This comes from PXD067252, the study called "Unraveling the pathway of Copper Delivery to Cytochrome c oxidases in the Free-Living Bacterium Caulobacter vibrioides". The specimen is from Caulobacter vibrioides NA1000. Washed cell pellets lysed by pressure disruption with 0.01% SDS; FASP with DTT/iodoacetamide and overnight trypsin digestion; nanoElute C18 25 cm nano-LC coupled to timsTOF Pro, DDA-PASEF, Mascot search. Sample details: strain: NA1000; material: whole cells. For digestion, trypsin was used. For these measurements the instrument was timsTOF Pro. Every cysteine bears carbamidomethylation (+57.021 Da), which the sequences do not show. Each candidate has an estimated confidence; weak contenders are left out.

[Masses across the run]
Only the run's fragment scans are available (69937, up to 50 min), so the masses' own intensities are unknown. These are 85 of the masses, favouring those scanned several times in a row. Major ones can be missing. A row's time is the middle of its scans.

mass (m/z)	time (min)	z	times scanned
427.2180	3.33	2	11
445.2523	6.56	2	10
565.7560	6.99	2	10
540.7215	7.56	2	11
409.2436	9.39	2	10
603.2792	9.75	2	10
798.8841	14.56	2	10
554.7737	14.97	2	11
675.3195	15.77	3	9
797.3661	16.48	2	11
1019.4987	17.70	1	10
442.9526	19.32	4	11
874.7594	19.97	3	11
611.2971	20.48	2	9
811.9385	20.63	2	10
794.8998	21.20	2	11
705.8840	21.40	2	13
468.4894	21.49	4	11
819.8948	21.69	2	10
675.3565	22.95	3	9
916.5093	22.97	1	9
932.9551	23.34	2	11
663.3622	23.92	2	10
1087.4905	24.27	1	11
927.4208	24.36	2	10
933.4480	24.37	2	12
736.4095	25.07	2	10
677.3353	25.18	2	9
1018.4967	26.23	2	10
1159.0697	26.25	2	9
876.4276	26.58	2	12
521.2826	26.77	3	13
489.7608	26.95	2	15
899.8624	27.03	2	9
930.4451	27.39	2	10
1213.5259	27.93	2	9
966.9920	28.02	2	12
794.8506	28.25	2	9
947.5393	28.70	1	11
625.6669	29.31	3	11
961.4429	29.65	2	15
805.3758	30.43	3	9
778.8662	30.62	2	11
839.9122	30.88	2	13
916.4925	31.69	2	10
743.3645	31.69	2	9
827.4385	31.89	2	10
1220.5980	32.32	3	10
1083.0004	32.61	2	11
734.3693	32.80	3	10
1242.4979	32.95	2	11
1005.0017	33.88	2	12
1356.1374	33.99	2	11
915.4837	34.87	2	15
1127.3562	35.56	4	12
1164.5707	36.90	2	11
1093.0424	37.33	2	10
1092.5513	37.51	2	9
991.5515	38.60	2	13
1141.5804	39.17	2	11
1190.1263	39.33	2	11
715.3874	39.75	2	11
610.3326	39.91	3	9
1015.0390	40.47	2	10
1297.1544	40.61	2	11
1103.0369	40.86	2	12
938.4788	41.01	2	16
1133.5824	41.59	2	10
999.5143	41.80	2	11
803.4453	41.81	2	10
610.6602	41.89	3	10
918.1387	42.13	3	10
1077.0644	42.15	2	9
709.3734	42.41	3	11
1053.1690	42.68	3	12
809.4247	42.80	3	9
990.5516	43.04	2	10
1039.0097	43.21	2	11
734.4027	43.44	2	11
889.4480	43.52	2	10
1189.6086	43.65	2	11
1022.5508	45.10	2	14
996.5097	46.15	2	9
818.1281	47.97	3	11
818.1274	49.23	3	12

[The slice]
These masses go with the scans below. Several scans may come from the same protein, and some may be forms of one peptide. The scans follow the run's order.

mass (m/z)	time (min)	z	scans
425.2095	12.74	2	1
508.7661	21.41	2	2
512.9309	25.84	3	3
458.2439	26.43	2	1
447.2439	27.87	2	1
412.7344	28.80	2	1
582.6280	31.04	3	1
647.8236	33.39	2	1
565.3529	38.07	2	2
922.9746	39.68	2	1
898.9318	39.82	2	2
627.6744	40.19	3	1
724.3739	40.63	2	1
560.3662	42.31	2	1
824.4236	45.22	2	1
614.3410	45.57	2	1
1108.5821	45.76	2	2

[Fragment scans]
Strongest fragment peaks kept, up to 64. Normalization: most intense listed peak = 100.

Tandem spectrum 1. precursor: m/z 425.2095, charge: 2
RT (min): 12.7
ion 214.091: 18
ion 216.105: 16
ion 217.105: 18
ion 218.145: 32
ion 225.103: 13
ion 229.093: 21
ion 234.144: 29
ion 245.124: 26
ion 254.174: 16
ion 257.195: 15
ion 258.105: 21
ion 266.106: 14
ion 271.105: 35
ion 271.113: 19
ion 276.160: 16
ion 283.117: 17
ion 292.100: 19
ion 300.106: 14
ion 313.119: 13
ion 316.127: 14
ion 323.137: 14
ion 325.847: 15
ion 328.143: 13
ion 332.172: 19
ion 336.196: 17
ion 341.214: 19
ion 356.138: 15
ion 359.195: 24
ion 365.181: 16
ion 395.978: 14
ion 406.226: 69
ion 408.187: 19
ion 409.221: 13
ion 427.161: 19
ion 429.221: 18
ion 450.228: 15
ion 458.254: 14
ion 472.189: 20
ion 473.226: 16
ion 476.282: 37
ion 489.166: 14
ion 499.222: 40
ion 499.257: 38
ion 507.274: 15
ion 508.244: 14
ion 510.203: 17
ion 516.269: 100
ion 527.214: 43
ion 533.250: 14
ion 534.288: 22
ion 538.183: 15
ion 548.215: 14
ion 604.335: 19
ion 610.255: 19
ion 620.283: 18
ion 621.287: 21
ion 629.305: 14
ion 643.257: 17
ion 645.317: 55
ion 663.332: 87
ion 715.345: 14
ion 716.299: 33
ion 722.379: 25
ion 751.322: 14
Best match: WEQTASK
How sure: 98%
From: YceI/cytochrome b561 periplasmic protein (CCNA_03502, A0A0H3CF39)
Ions assigned: {"y(5)-H2O": 516.269, "y(6)": 663.332, "y(4)": 406.226, "y(6)-H2O": 645.317, "y(2)": 234.144, "y(5)": 534.288, "y(6) 2+": 332.172, "b(3)-NH3": 427.161, "b(2)": 316.127}

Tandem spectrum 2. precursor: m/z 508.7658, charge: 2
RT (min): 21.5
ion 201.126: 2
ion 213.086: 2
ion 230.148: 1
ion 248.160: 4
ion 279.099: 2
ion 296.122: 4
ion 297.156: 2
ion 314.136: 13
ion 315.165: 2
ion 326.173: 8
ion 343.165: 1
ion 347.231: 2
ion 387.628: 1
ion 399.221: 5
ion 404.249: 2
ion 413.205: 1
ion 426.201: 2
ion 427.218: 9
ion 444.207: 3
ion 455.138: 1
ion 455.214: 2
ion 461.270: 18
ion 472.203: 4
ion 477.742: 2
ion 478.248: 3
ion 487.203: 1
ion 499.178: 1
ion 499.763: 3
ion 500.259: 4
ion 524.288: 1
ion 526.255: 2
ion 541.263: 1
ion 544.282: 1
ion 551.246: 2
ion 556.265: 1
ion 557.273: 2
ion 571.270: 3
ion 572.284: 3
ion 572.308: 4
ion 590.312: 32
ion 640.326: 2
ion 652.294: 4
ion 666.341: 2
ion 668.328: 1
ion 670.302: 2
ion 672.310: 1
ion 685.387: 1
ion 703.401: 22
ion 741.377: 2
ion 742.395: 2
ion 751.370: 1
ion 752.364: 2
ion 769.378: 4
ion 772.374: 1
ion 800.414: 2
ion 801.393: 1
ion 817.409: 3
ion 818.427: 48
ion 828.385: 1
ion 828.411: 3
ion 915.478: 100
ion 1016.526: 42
Best match: TPDIEGGVTK
How sure: 99%
From: Aconitate hydratase (acnA, A0A0H3CE29)
Ions assigned: {"y(9)": 915.478, "y(8)": 818.427, "precursor": 1016.526, "y(6)": 590.312, "y(7)": 703.401, "y(5)": 461.270, "b(3)": 314.136, "b(4)": 427.218, "PDI internal": 326.173, "a(4)": 399.221, "b(8)": 769.378, "y(6)-H2O": 572.308, "y(2)": 248.160, "b(7)-H2O": 652.294, "precursor-NH3 2+": 500.259, "b(3)-H2O": 296.122, "precursor-H2O 2+": 499.763, "GGVT internal": 315.165, "PD internal": 213.086, "a(8)": 741.377, "y(4)": 404.249, "b(7)": 670.302, "y(8)-H2O": 800.414, "PDIE internal": 455.214, "y(3)": 347.231, "b(5)": 556.265, "y(2)-H2O": 230.148, "y(7)-H2O": 685.387, "b(8)-H2O": 751.370, "y(8)-NH3": 801.393}

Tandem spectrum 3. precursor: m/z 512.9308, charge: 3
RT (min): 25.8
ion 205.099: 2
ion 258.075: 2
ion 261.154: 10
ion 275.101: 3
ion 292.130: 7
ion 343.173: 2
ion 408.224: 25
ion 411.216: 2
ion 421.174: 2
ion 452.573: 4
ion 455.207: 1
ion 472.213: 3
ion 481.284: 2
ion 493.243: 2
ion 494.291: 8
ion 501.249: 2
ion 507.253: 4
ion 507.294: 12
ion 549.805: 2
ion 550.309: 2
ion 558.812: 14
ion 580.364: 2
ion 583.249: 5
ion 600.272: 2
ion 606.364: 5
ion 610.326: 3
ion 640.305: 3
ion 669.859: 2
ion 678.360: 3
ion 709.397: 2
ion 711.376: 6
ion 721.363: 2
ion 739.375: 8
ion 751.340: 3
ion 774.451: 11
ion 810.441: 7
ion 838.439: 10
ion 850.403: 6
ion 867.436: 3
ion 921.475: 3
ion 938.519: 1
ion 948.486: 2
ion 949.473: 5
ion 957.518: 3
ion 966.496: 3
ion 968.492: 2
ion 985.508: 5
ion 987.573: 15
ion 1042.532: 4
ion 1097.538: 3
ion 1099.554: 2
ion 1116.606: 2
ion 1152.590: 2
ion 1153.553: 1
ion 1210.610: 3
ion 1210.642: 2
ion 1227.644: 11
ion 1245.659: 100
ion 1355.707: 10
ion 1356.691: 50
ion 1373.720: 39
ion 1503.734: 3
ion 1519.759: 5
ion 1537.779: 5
Best match: YQEEGRPAVVFGGK
How sure: 99%
From: Aconitate hydratase (acnA, A0A0H3CE29)
Ions assigned: {"y(12)": 1245.659, "y(13)-NH3": 1356.691, "y(13)": 1373.720, "y(4)": 408.224, "y(10)": 987.573, "y(11) 2+": 558.812, "y(5)": 507.294, "y(8)": 774.451, "y(12)-H2O": 1227.644, "y(3)": 261.154, "y(13)-H2O": 1355.707, "y(10) 2+": 494.291, "b(2)": 292.130, "y(6)": 606.364, "precursor-NH3 3+": 507.253, "EEGR internal": 472.213, "b(2)-NH3": 275.101, "y(13)-H2O 2+": 678.360, "y(11)-H2O 2+ M+1": 550.309, "b(3)": 421.174, "y(11)": 1116.606, "y(11)-H2O 2+": 549.805, "EGR internal": 343.173, "FG internal": 205.099}

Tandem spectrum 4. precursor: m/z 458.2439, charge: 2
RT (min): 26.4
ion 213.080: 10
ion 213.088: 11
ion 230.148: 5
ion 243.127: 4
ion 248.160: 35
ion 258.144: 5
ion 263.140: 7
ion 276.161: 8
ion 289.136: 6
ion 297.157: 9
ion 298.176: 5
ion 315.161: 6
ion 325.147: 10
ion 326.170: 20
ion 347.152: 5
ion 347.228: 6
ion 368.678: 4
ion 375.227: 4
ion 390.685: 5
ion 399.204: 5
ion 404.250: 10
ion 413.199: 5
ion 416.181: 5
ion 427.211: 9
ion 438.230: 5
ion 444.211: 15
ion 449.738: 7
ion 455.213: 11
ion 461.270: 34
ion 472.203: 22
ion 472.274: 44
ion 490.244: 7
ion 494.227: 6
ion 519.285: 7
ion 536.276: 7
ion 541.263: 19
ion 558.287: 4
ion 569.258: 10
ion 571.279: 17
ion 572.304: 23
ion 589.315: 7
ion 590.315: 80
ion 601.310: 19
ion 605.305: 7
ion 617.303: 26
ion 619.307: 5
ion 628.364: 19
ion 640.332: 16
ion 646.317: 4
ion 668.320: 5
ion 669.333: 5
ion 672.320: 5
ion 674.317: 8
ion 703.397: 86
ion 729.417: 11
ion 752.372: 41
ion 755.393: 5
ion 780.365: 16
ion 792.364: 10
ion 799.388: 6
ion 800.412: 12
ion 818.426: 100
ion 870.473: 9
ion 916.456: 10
Relative to scan 2, the neutral mass is about 101.04 Da lighter. Recurring here: that scan's y(2), y(3), y(4), y(5), y(6), y(7) and y(8). Moved by the same mass: scan 2's b(3) to 213.088 (b(2) here), b(4) to 326.170 (b(3) here), b(5) to 455.213 (b(4) here), b(7) to 569.258 (b(6) here), b(8) to 668.320 (b(7) here).
Best match: PDIEGGVTK
How sure: 99%
From: Aconitate hydratase (acnA, A0A0H3CE29)
Ions assigned: {"y(8)": 818.426, "y(7)": 703.397, "y(6)": 590.315, "y(2)": 248.160, "y(5)": 461.270, "y(6)-H2O": 572.304, "b(3)": 326.170, "a(6)": 541.263, "a(7)": 640.332, "y(8)-H2O": 800.412, "b(2)": 213.088, "b(4)": 455.213, "b(6)": 569.258, "y(4)": 404.250, "b(5)-H2O": 494.227, "y(3)": 347.228, "b(7)": 668.320, "a(3)": 298.176, "y(2)-H2O": 230.148, "GVT internal": 258.144}

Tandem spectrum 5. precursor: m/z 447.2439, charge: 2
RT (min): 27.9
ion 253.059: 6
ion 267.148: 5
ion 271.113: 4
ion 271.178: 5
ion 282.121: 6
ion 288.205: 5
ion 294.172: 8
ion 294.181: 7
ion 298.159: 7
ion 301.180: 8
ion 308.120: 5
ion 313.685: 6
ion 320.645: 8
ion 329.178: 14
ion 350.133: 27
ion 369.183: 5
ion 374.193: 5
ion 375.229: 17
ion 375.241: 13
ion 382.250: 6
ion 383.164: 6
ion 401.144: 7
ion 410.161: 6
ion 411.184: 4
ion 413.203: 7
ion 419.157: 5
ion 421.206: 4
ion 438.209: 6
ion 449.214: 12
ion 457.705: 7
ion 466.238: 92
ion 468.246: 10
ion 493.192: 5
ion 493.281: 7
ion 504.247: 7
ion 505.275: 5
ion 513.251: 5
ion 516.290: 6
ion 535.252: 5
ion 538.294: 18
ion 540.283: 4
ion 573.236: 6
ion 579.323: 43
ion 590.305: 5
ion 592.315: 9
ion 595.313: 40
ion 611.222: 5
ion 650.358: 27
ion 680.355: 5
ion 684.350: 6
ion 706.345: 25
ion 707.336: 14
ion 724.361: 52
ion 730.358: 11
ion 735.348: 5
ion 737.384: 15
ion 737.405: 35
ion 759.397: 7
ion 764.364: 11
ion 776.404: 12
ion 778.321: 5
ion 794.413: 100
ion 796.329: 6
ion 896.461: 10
Best match: VGSALFGSR
How sure: 99%
From: Pyridoxal phosphate homeostasis protein (CCNA_03861, A0A0H3CCP0)
Ions assigned: {"y(8)": 794.413, "y(4)": 466.238, "y(5)": 579.323, "y(6)": 650.358, "y(7)": 737.384, "GSAL internal": 329.178, "y(4)-NH3": 449.214, "y(8)-H2O": 776.404}

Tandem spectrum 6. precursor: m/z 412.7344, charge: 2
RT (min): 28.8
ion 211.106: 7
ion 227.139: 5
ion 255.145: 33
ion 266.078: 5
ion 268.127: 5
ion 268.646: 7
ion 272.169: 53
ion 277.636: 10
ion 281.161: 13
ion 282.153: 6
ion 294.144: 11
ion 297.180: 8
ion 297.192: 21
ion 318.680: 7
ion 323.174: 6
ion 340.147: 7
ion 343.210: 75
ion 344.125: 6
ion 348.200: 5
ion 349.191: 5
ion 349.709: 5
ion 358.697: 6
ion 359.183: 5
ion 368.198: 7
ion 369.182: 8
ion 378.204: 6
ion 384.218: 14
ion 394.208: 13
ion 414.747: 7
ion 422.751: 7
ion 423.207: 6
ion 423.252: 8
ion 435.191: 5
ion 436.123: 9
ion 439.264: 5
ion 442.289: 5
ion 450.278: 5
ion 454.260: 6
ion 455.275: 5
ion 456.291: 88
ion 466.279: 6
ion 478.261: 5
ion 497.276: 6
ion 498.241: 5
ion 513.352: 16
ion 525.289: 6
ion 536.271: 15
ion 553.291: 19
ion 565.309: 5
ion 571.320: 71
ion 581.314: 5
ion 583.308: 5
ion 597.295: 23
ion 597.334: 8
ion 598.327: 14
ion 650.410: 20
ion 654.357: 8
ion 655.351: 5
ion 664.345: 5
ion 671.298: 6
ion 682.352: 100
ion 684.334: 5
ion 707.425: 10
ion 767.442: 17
Best match: GLT[Dehydrated]DLAPR
How sure: 90%
From: Aconitate hydratase (acnA, A0A0H3CE29)
Ions assigned: {"y(4)": 456.291, "y(3)": 343.210, "y(5)": 571.320, "y(2)": 272.169, "y(2)-NH3": 255.145, "b(6)": 553.291, "y(7)": 767.442, "y(7) 2+": 384.218, "b(4)": 369.182, "y(6)": 654.357, "y(6)-H2O 2+": 318.680, "y(4)-NH3": 439.264}

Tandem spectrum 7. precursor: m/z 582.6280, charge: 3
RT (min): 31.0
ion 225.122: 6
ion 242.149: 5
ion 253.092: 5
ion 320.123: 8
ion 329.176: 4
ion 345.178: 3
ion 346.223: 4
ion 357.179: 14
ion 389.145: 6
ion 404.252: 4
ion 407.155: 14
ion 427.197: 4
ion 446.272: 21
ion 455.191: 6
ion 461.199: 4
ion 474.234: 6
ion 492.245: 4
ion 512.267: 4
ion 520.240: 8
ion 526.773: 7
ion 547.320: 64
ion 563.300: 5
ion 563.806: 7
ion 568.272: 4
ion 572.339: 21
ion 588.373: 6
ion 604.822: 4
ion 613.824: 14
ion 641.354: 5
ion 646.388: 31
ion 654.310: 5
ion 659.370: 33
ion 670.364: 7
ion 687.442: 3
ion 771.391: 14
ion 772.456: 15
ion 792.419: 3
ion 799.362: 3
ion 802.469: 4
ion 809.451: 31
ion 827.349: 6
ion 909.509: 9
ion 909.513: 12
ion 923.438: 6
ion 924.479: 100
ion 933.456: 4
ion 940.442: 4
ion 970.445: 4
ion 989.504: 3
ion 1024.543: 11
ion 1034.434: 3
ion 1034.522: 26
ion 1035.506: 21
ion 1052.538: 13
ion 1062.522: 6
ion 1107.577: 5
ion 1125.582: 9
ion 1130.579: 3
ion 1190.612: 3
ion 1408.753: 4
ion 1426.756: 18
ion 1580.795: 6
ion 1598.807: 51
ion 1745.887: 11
Best match: FGDSITTDHISPAGSIK
How sure: 99%
From: Aconitate hydratase (acnA, A0A0H3CE29)
Ions assigned: {"y(16)": 1598.807, "y(7)": 659.370, "y(6)": 572.339, "y(14)": 1426.756, "y(8)": 772.456, "b(4)": 407.155, "y(12) 2+": 613.824, "y(15) 2+": 771.391, "y(9)": 909.513, "y(10)": 1024.543, "y(11)": 1125.582, "b(5)": 520.240, "b(3)": 320.123, "y(13) 2+": 670.364, "TTDH internal": 455.191, "b(4)-H2O": 389.145, "y(16)-H2O": 1580.795, "y(7)-H2O": 641.354, "y(11) 2+": 563.300, "y(11)-H2O": 1107.577, "a(5)": 492.245, "y(12)-H2O 2+": 604.822, "y(14)-H2O": 1408.753, "y(4)": 404.252}

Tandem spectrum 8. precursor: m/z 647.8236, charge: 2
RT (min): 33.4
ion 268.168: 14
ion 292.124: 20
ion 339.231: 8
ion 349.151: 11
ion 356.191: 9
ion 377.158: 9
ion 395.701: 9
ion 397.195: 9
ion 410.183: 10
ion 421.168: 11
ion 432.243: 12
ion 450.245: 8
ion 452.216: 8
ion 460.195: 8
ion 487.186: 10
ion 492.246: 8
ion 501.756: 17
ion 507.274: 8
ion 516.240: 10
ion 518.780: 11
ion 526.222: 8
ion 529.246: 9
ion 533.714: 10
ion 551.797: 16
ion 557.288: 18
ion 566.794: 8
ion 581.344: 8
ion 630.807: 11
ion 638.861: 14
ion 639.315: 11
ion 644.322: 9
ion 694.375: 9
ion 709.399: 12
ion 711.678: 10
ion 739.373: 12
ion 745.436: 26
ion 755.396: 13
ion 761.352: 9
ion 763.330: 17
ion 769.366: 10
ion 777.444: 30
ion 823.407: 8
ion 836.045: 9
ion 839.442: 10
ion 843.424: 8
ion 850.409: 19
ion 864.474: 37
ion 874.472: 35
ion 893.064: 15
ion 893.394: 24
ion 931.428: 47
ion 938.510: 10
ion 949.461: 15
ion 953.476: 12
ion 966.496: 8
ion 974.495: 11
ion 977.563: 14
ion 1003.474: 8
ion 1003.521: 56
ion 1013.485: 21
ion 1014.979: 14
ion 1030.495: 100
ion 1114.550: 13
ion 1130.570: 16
Relative to scan 3, this peptide measures about 242.14 Da lighter. The peaks in common include scan 3's b(2) and b(3). Shifted by that mass: scan 3's y(10) to 745.436 (y(7) here), y(11) to 874.472 (y(8) here), y(12) to 1003.521 (y(9) here).
Best match: YQEEGRPAVVF
How sure: 99%
From: Aconitate hydratase (acnA, A0A0H3CE29)
Ions assigned: {"b(9)": 1030.495, "y(9)": 1003.521, "b(8)": 931.428, "y(8)": 874.472, "y(7)": 745.436, "b(9)-NH3": 1013.485, "b(2)": 292.124, "y(10)-H2O 2+": 557.288, "b(6)": 763.330, "y(10)-NH3": 1114.550, "b(3)": 421.168, "precursor-NH3 2+": 639.315}

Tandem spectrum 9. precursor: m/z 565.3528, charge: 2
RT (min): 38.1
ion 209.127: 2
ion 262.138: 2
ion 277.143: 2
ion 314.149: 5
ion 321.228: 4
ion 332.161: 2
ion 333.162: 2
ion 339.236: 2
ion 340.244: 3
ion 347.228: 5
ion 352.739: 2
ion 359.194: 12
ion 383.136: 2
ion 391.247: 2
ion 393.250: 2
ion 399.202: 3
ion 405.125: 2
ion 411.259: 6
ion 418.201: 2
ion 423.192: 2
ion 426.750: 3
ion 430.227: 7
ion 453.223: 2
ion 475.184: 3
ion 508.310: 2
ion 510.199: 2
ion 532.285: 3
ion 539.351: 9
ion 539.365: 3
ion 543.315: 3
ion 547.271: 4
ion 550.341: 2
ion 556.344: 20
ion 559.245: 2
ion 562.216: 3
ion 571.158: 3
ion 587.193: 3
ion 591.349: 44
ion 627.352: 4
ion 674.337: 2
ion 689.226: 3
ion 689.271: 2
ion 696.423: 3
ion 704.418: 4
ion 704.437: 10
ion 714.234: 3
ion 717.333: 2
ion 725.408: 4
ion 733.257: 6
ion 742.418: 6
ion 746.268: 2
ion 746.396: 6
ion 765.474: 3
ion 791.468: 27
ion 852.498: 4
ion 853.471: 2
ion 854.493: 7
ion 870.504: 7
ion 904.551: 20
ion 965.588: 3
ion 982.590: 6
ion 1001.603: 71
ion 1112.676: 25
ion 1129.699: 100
Best match: KPLSLPFSLK
How sure: 99%
From: YceI/cytochrome b561 periplasmic protein (CCNA_03502, A0A0H3CF39)
Ions assigned: {"precursor": 1129.699, "y(9)": 1001.603, "y(5)": 591.349, "y(7)": 791.468, "y(8)": 904.551, "precursor-H2O 2+": 556.344, "y(6)": 704.437, "b(5)": 539.351, "b(8)": 870.504, "PLSL internal": 411.259, "y(3)": 347.228, "PFS-H2O internal": 314.149, "b(8)-H2O": 852.498, "b(3)-H2O": 321.228, "b(8)-H2O 2+": 426.750, "b(9)-H2O": 965.588, "b(7)-H2O": 765.474, "b(2)-NH3": 209.127, "PLSLP internal": 508.310, "b(3)": 339.236, "PFS internal": 332.161, "b(8)-NH3": 853.471}

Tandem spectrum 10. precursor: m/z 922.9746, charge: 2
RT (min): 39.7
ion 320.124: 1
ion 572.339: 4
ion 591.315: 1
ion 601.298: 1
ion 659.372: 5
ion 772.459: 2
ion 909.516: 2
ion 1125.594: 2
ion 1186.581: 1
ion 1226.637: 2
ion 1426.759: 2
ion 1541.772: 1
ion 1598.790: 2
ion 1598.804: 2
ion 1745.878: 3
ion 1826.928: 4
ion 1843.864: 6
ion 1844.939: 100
Compared with scan 7, this peptide measures about 99.07 Da heavier. The peaks in common include that scan's y(6), y(7), y(8), y(9), y(11), y(14) and y(16).
Best match: VFGDSITTDHISPAGSIK
How sure: 99%
From: Aconitate hydratase (acnA, A0A0H3CE29)
Ions assigned: {"precursor": 1844.939, "y(7)": 659.372, "y(6)": 572.339, "y(17)": 1745.878, "y(16)": 1598.804, "y(14)": 1426.759, "y(9)": 909.516, "y(12)": 1226.637, "y(8)": 772.459, "y(11)": 1125.594, "b(11)": 1186.581, "b(6)-H2O": 601.298, "y(15)": 1541.772}

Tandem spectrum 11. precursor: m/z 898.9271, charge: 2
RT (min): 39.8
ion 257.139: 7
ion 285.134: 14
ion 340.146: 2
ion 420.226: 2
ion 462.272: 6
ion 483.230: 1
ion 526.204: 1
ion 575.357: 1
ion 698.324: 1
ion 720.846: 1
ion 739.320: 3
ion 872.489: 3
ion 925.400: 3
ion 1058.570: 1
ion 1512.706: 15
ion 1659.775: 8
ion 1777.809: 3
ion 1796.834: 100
Best match: HFPTGEVMSIYDAAMK
How sure: 90%
From: Aconitate hydratase (acnA, A0A0H3CE29)
Ions assigned: {"precursor": 1796.834, "y(14)": 1512.706, "b(2)": 285.134, "y(15)": 1659.775, "a(2)": 257.139, "y(4)": 420.226, "y(6)": 698.324, "b(4)": 483.230}
Likely interfering peptide: AHMADNVWPAEIPAFK (2+), giving b(3) 340.146, y(4) 462.272, b(5) 526.204, y(5) 575.357, b(7) 739.320, y(8) 872.489, b(8) 925.400, y(9) 1058.570

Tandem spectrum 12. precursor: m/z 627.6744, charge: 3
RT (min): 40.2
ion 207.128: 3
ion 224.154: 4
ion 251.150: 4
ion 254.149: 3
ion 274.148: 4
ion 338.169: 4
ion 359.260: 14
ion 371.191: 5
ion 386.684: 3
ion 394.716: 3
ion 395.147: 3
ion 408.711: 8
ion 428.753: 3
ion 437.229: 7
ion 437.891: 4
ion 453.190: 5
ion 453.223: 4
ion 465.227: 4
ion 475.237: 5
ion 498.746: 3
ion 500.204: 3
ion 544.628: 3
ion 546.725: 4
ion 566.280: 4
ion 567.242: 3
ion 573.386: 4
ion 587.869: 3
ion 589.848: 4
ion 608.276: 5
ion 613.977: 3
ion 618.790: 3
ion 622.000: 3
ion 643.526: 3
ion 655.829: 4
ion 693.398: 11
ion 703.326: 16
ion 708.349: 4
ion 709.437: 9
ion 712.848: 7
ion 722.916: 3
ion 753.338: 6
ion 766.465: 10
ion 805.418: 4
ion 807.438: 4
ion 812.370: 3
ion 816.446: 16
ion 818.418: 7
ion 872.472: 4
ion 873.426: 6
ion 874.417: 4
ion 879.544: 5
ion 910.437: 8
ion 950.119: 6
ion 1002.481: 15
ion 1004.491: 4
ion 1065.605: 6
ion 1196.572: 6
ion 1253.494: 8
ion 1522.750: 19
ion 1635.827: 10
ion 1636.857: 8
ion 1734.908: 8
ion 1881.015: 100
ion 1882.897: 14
Best match: HLWHEIGEIGHNVLVK
How sure: 99%
From: YceI/cytochrome b561 periplasmic protein (CCNA_03502, A0A0H3CF39)
Ions assigned: {"precursor": 1881.015, "b(13)": 1522.750, "b(5)": 703.326, "b(8)": 1002.481, "y(3)": 359.260, "y(7)": 766.465, "b(14)": 1635.827, "y(6)": 709.437, "b(6) 2+": 408.711, "b(15)": 1734.908, "b(14) 2+": 818.418, "b(3)": 437.229, "y(10)": 1065.605, "b(7)": 873.426, "y(8)": 879.544, "WHE internal": 453.190, "y(11) 2+": 589.848, "y(14)-NH3 2+": 807.438, "y(15) 2+": 872.472, "b(2)": 251.150, "precursor-NH3 3+": 622.000}

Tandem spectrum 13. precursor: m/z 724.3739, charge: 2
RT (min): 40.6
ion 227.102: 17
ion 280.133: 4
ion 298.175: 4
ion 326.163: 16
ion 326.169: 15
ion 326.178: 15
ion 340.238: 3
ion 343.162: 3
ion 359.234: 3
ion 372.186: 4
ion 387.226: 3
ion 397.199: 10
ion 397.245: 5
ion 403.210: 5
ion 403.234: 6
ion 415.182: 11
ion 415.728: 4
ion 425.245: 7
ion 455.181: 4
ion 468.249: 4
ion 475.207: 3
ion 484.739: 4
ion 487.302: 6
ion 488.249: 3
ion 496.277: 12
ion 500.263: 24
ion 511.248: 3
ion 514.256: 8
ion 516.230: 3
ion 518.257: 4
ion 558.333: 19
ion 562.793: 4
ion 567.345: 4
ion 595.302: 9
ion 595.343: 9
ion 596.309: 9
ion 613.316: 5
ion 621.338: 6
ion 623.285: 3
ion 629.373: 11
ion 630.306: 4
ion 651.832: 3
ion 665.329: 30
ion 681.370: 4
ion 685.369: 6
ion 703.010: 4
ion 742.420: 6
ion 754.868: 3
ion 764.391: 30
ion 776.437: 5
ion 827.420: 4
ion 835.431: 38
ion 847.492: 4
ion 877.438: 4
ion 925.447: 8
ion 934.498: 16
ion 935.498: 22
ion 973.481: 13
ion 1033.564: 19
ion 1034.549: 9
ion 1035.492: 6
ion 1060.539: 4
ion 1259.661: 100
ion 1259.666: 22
Best match: STPEVVAVFDEVR
How sure: 99%
From: TetR-family transcriptional regulator (CCNA_00811, A0A0H3C7V1)
Ions assigned: {"y(11)": 1259.661, "y(7)": 835.431, "y(6)": 764.391, "y(5)": 665.329, "y(9)": 1033.564, "PE internal": 227.102, "y(8)": 934.498, "PEV internal": 326.169, "PEVVA internal": 496.277, "b(4)": 415.182, "PEVVAV internal": 595.343, "b(6)-H2O": 595.302, "b(5)": 514.256, "y(11)-H2O 2+": 621.338, "y(3)": 403.234, "b(6)": 613.316, "y(4)": 518.257}

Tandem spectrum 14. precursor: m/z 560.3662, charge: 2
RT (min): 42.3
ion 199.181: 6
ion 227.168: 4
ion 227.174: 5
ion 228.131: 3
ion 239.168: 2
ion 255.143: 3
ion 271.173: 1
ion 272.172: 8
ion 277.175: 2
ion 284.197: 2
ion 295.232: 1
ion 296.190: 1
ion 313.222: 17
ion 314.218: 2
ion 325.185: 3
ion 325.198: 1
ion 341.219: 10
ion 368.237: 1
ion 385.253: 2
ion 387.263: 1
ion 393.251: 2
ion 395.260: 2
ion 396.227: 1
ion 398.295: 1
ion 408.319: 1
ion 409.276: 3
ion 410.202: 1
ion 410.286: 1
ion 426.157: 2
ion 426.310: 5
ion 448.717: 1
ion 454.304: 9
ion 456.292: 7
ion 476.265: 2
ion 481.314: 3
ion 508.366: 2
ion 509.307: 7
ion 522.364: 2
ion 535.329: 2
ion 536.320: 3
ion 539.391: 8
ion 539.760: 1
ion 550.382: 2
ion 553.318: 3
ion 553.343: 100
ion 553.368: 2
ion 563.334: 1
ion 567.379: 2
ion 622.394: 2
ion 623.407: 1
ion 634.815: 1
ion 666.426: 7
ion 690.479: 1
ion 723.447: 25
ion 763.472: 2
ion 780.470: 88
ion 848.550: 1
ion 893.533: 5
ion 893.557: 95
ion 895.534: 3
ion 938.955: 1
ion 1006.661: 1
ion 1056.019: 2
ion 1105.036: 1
Best match: LILGGLPALPR
How sure: 99%
From: TetR-family transcriptional regulator (CCNA_00811, A0A0H3C7V1)
Ions assigned: {"y(5)": 553.343, "y(9)": 893.557, "y(8)": 780.470, "y(7)": 723.447, "ILGG internal": 341.219, "b(5)": 454.304, "a(6)": 539.391, "y(2)": 272.172, "y(6)": 666.426, "y(4)": 456.292, "a(2)": 199.181, "b(2)": 227.174, "y(5)-NH3": 536.320, "y(2)-NH3": 255.143, "GGLP internal": 325.185, "LGG internal": 228.131, "b(6)": 567.379, "y(5) 2+": 277.175, "LPAL internal": 395.260, "y(3)": 385.253, "ILG internal": 284.197, "b(9)": 848.550, "y(6)-NH3 2+": 325.198}

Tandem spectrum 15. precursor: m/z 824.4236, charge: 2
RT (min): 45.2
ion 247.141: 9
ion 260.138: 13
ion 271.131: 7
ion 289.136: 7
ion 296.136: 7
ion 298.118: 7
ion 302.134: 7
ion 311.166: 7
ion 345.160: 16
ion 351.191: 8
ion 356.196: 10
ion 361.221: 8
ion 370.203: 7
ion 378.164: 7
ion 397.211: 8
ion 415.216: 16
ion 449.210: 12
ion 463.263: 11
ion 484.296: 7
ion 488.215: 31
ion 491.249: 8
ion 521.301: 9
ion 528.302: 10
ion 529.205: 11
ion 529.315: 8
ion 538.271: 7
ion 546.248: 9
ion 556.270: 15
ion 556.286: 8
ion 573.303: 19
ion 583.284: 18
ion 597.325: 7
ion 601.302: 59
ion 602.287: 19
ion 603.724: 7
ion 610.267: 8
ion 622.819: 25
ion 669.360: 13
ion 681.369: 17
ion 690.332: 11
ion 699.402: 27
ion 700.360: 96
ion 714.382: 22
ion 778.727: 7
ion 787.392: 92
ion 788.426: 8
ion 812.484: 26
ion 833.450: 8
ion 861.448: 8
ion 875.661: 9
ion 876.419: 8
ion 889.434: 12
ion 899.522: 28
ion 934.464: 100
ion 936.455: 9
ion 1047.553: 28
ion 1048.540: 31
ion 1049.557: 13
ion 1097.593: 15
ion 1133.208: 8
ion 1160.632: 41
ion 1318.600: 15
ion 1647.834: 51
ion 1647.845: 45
Best match: WTAEILFSPEALDR
How sure: 90%
From: YceI/cytochrome b561 periplasmic protein (CCNA_03502, A0A0H3CF39)
Ions assigned: {"y(8)": 934.464, "y(6)": 700.360, "y(7)": 787.392, "b(5)": 601.302, "precursor": 1647.845, "y(10)": 1160.632, "b(4)": 488.215, "y(9)": 1047.553, "b(6)": 714.382, "a(5)": 573.303, "b(5)-H2O": 583.284, "a(2)": 260.138, "b(7)": 861.448, "TAE internal": 302.134}

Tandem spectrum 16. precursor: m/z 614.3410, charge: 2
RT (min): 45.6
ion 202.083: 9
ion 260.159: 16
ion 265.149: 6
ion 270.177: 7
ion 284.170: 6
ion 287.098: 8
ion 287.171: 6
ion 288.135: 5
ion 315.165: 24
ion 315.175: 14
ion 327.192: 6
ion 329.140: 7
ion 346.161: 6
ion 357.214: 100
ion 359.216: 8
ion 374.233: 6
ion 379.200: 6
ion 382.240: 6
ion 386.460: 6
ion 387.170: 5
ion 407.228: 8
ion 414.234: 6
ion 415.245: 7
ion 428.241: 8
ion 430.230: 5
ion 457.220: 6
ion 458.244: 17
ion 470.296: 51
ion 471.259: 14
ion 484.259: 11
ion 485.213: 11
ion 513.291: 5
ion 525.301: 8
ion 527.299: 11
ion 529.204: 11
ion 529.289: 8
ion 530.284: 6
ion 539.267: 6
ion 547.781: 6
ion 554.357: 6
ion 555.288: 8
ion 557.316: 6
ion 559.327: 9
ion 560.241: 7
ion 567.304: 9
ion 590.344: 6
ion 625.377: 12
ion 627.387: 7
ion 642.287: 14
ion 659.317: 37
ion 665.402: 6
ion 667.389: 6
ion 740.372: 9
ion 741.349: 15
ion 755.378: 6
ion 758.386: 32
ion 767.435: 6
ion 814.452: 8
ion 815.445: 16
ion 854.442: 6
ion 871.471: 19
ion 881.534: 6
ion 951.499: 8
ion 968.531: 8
Best match: SNLVGMGVLPLQ
How sure: 99%
From: Aconitate hydratase (acnA, A0A0H3CE29)
Ions assigned: {"y(3)": 357.214, "y(4)": 470.296, "b(7)": 659.317, "b(8)": 758.386, "b(3)": 315.165, "b(9)": 871.471, "y(2)": 260.159, "b(8)-NH3": 741.349, "b(7)-NH3": 642.287, "b(5)": 471.259, "b(2)": 202.083, "b(8)-H2O": 740.372, "b(10)": 968.531, "y(8)": 814.452, "b(10)-NH3": 951.499, "a(3)": 287.171, "b(4)": 414.234, "b(9)-NH3": 854.442, "VGM internal": 288.135}

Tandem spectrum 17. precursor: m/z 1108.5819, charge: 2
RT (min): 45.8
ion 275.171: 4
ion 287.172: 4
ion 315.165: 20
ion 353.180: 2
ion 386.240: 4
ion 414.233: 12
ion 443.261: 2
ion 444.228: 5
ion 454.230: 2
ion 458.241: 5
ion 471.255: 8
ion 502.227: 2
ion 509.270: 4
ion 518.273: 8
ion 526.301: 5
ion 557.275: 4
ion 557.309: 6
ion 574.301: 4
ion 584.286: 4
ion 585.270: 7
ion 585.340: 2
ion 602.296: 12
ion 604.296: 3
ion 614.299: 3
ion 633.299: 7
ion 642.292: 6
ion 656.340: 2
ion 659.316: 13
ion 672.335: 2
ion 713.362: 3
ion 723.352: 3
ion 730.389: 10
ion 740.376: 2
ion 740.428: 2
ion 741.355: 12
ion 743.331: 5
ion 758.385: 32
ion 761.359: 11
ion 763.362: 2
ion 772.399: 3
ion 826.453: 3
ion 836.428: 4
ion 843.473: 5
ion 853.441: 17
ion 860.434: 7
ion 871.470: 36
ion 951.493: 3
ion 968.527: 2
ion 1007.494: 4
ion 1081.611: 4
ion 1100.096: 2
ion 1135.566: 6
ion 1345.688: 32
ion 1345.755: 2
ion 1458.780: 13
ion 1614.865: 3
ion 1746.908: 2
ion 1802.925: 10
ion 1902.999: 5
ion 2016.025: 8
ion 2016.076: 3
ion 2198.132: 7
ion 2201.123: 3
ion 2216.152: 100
Relative to scan 16, the neutral mass is about 988.48 Da heavier. Recurring here: that scan's b(3), b(4), b(5), b(7), b(8), b(9) and b(10). Moved by the same mass: that scan's y(3) to 1345.688 (y(11) here), y(4) to 1458.780 (y(12) here), y(8) to 1802.925 (y(16) here).
Best match: SNLVGMGVLPLQFVQDGWQK
How sure: 99%
From: Aconitate hydratase (acnA, A0A0H3CE29)
Ions assigned: {"precursor": 2216.152, "b(9)": 871.470, "b(8)": 758.385, "y(11)": 1345.688, "b(3)": 315.165, "y(12)": 1458.780, "b(7)": 659.316, "b(4)": 414.233, "b(8)-NH3": 741.355, "b(6)": 602.296, "y(6)": 761.359, "a(8)": 730.389, "y(16)": 1802.925, "b(5)": 471.255, "y(4)": 518.273, "y(5)": 633.299, "b(6)-NH3": 585.270, "y(7)": 860.434, "b(7)-NH3": 642.292, "a(9)": 843.473, "y(3)-NH3": 444.228, "b(11)": 1081.611, "a(4)": 386.240, "y(8)": 1007.494, "b(6)-H2O": 584.286, "y(2)": 275.171, "a(6)": 574.301, "a(3)": 287.172, "y(14)": 1614.865, "y(17) 2+": 951.493, "b(10)": 968.527, "PLQFV internal": 585.340, "a(5)": 443.261, "b(5)-NH3": 454.230, "b(8)-H2O": 740.376}

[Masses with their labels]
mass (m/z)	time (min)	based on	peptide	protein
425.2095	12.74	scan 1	WEQTASK	YceI/cytochrome b561 periplasmic protein (A0A0H3CF39)
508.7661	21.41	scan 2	TPDIEGGVTK	acnA
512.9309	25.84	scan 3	YQEEGRPAVVFGGK	acnA
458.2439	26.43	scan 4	PDIEGGVTK	acnA
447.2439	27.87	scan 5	VGSALFGSR	Pyridoxal phosphate homeostasis protein (A0A0H3CCP0)
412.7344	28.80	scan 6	GLT[Dehydrated]DLAPR	acnA
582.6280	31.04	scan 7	FGDSITTDHISPAGSIK	acnA
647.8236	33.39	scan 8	YQEEGRPAVVF	acnA
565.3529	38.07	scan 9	KPLSLPFSLK	YceI/cytochrome b561 periplasmic protein (A0A0H3CF39)
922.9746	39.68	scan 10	VFGDSITTDHISPAGSIK	acnA
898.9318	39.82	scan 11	HFPTGEVMSIYDAAMK	acnA
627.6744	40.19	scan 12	HLWHEIGEIGHNVLVK	YceI/cytochrome b561 periplasmic protein (A0A0H3CF39)
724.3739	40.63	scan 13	STPEVVAVFDEVR	TetR-family transcriptional regulator (A0A0H3C7V1)
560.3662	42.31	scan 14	LILGGLPALPR	TetR-family transcriptional regulator (A0A0H3C7V1)
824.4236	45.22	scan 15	WTAEILFSPEALDR	YceI/cytochrome b561 periplasmic protein (A0A0H3CF39)
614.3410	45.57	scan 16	SNLVGMGVLPLQ	acnA
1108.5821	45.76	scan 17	SNLVGMGVLPLQFVQDGWQK	acnA

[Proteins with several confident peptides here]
- Scans 1, 9, 12 and 15: 4 peptides of YceI/cytochrome b561 periplasmic protein (CCNA_03502, A0A0H3CF39). These scans cover residues 82-88, 141-156, 293-306 and 371-380 of its 427 residues.
- Scans 2, 3, 4, 6, 7, 8, 10, 11, 16 and 17: 10 peptides of Aconitate hydratase (acnA, A0A0H3CE29). These scans cover residues 669-686, 733-772, 806-825 and 838-845 of its 895 residues.
- Scans 13 and 14: 2 peptides of TetR-family transcriptional regulator (CCNA_00811, A0A0H3C7V1). These scans cover residues 135-147 and 200-210 of its 211 residues.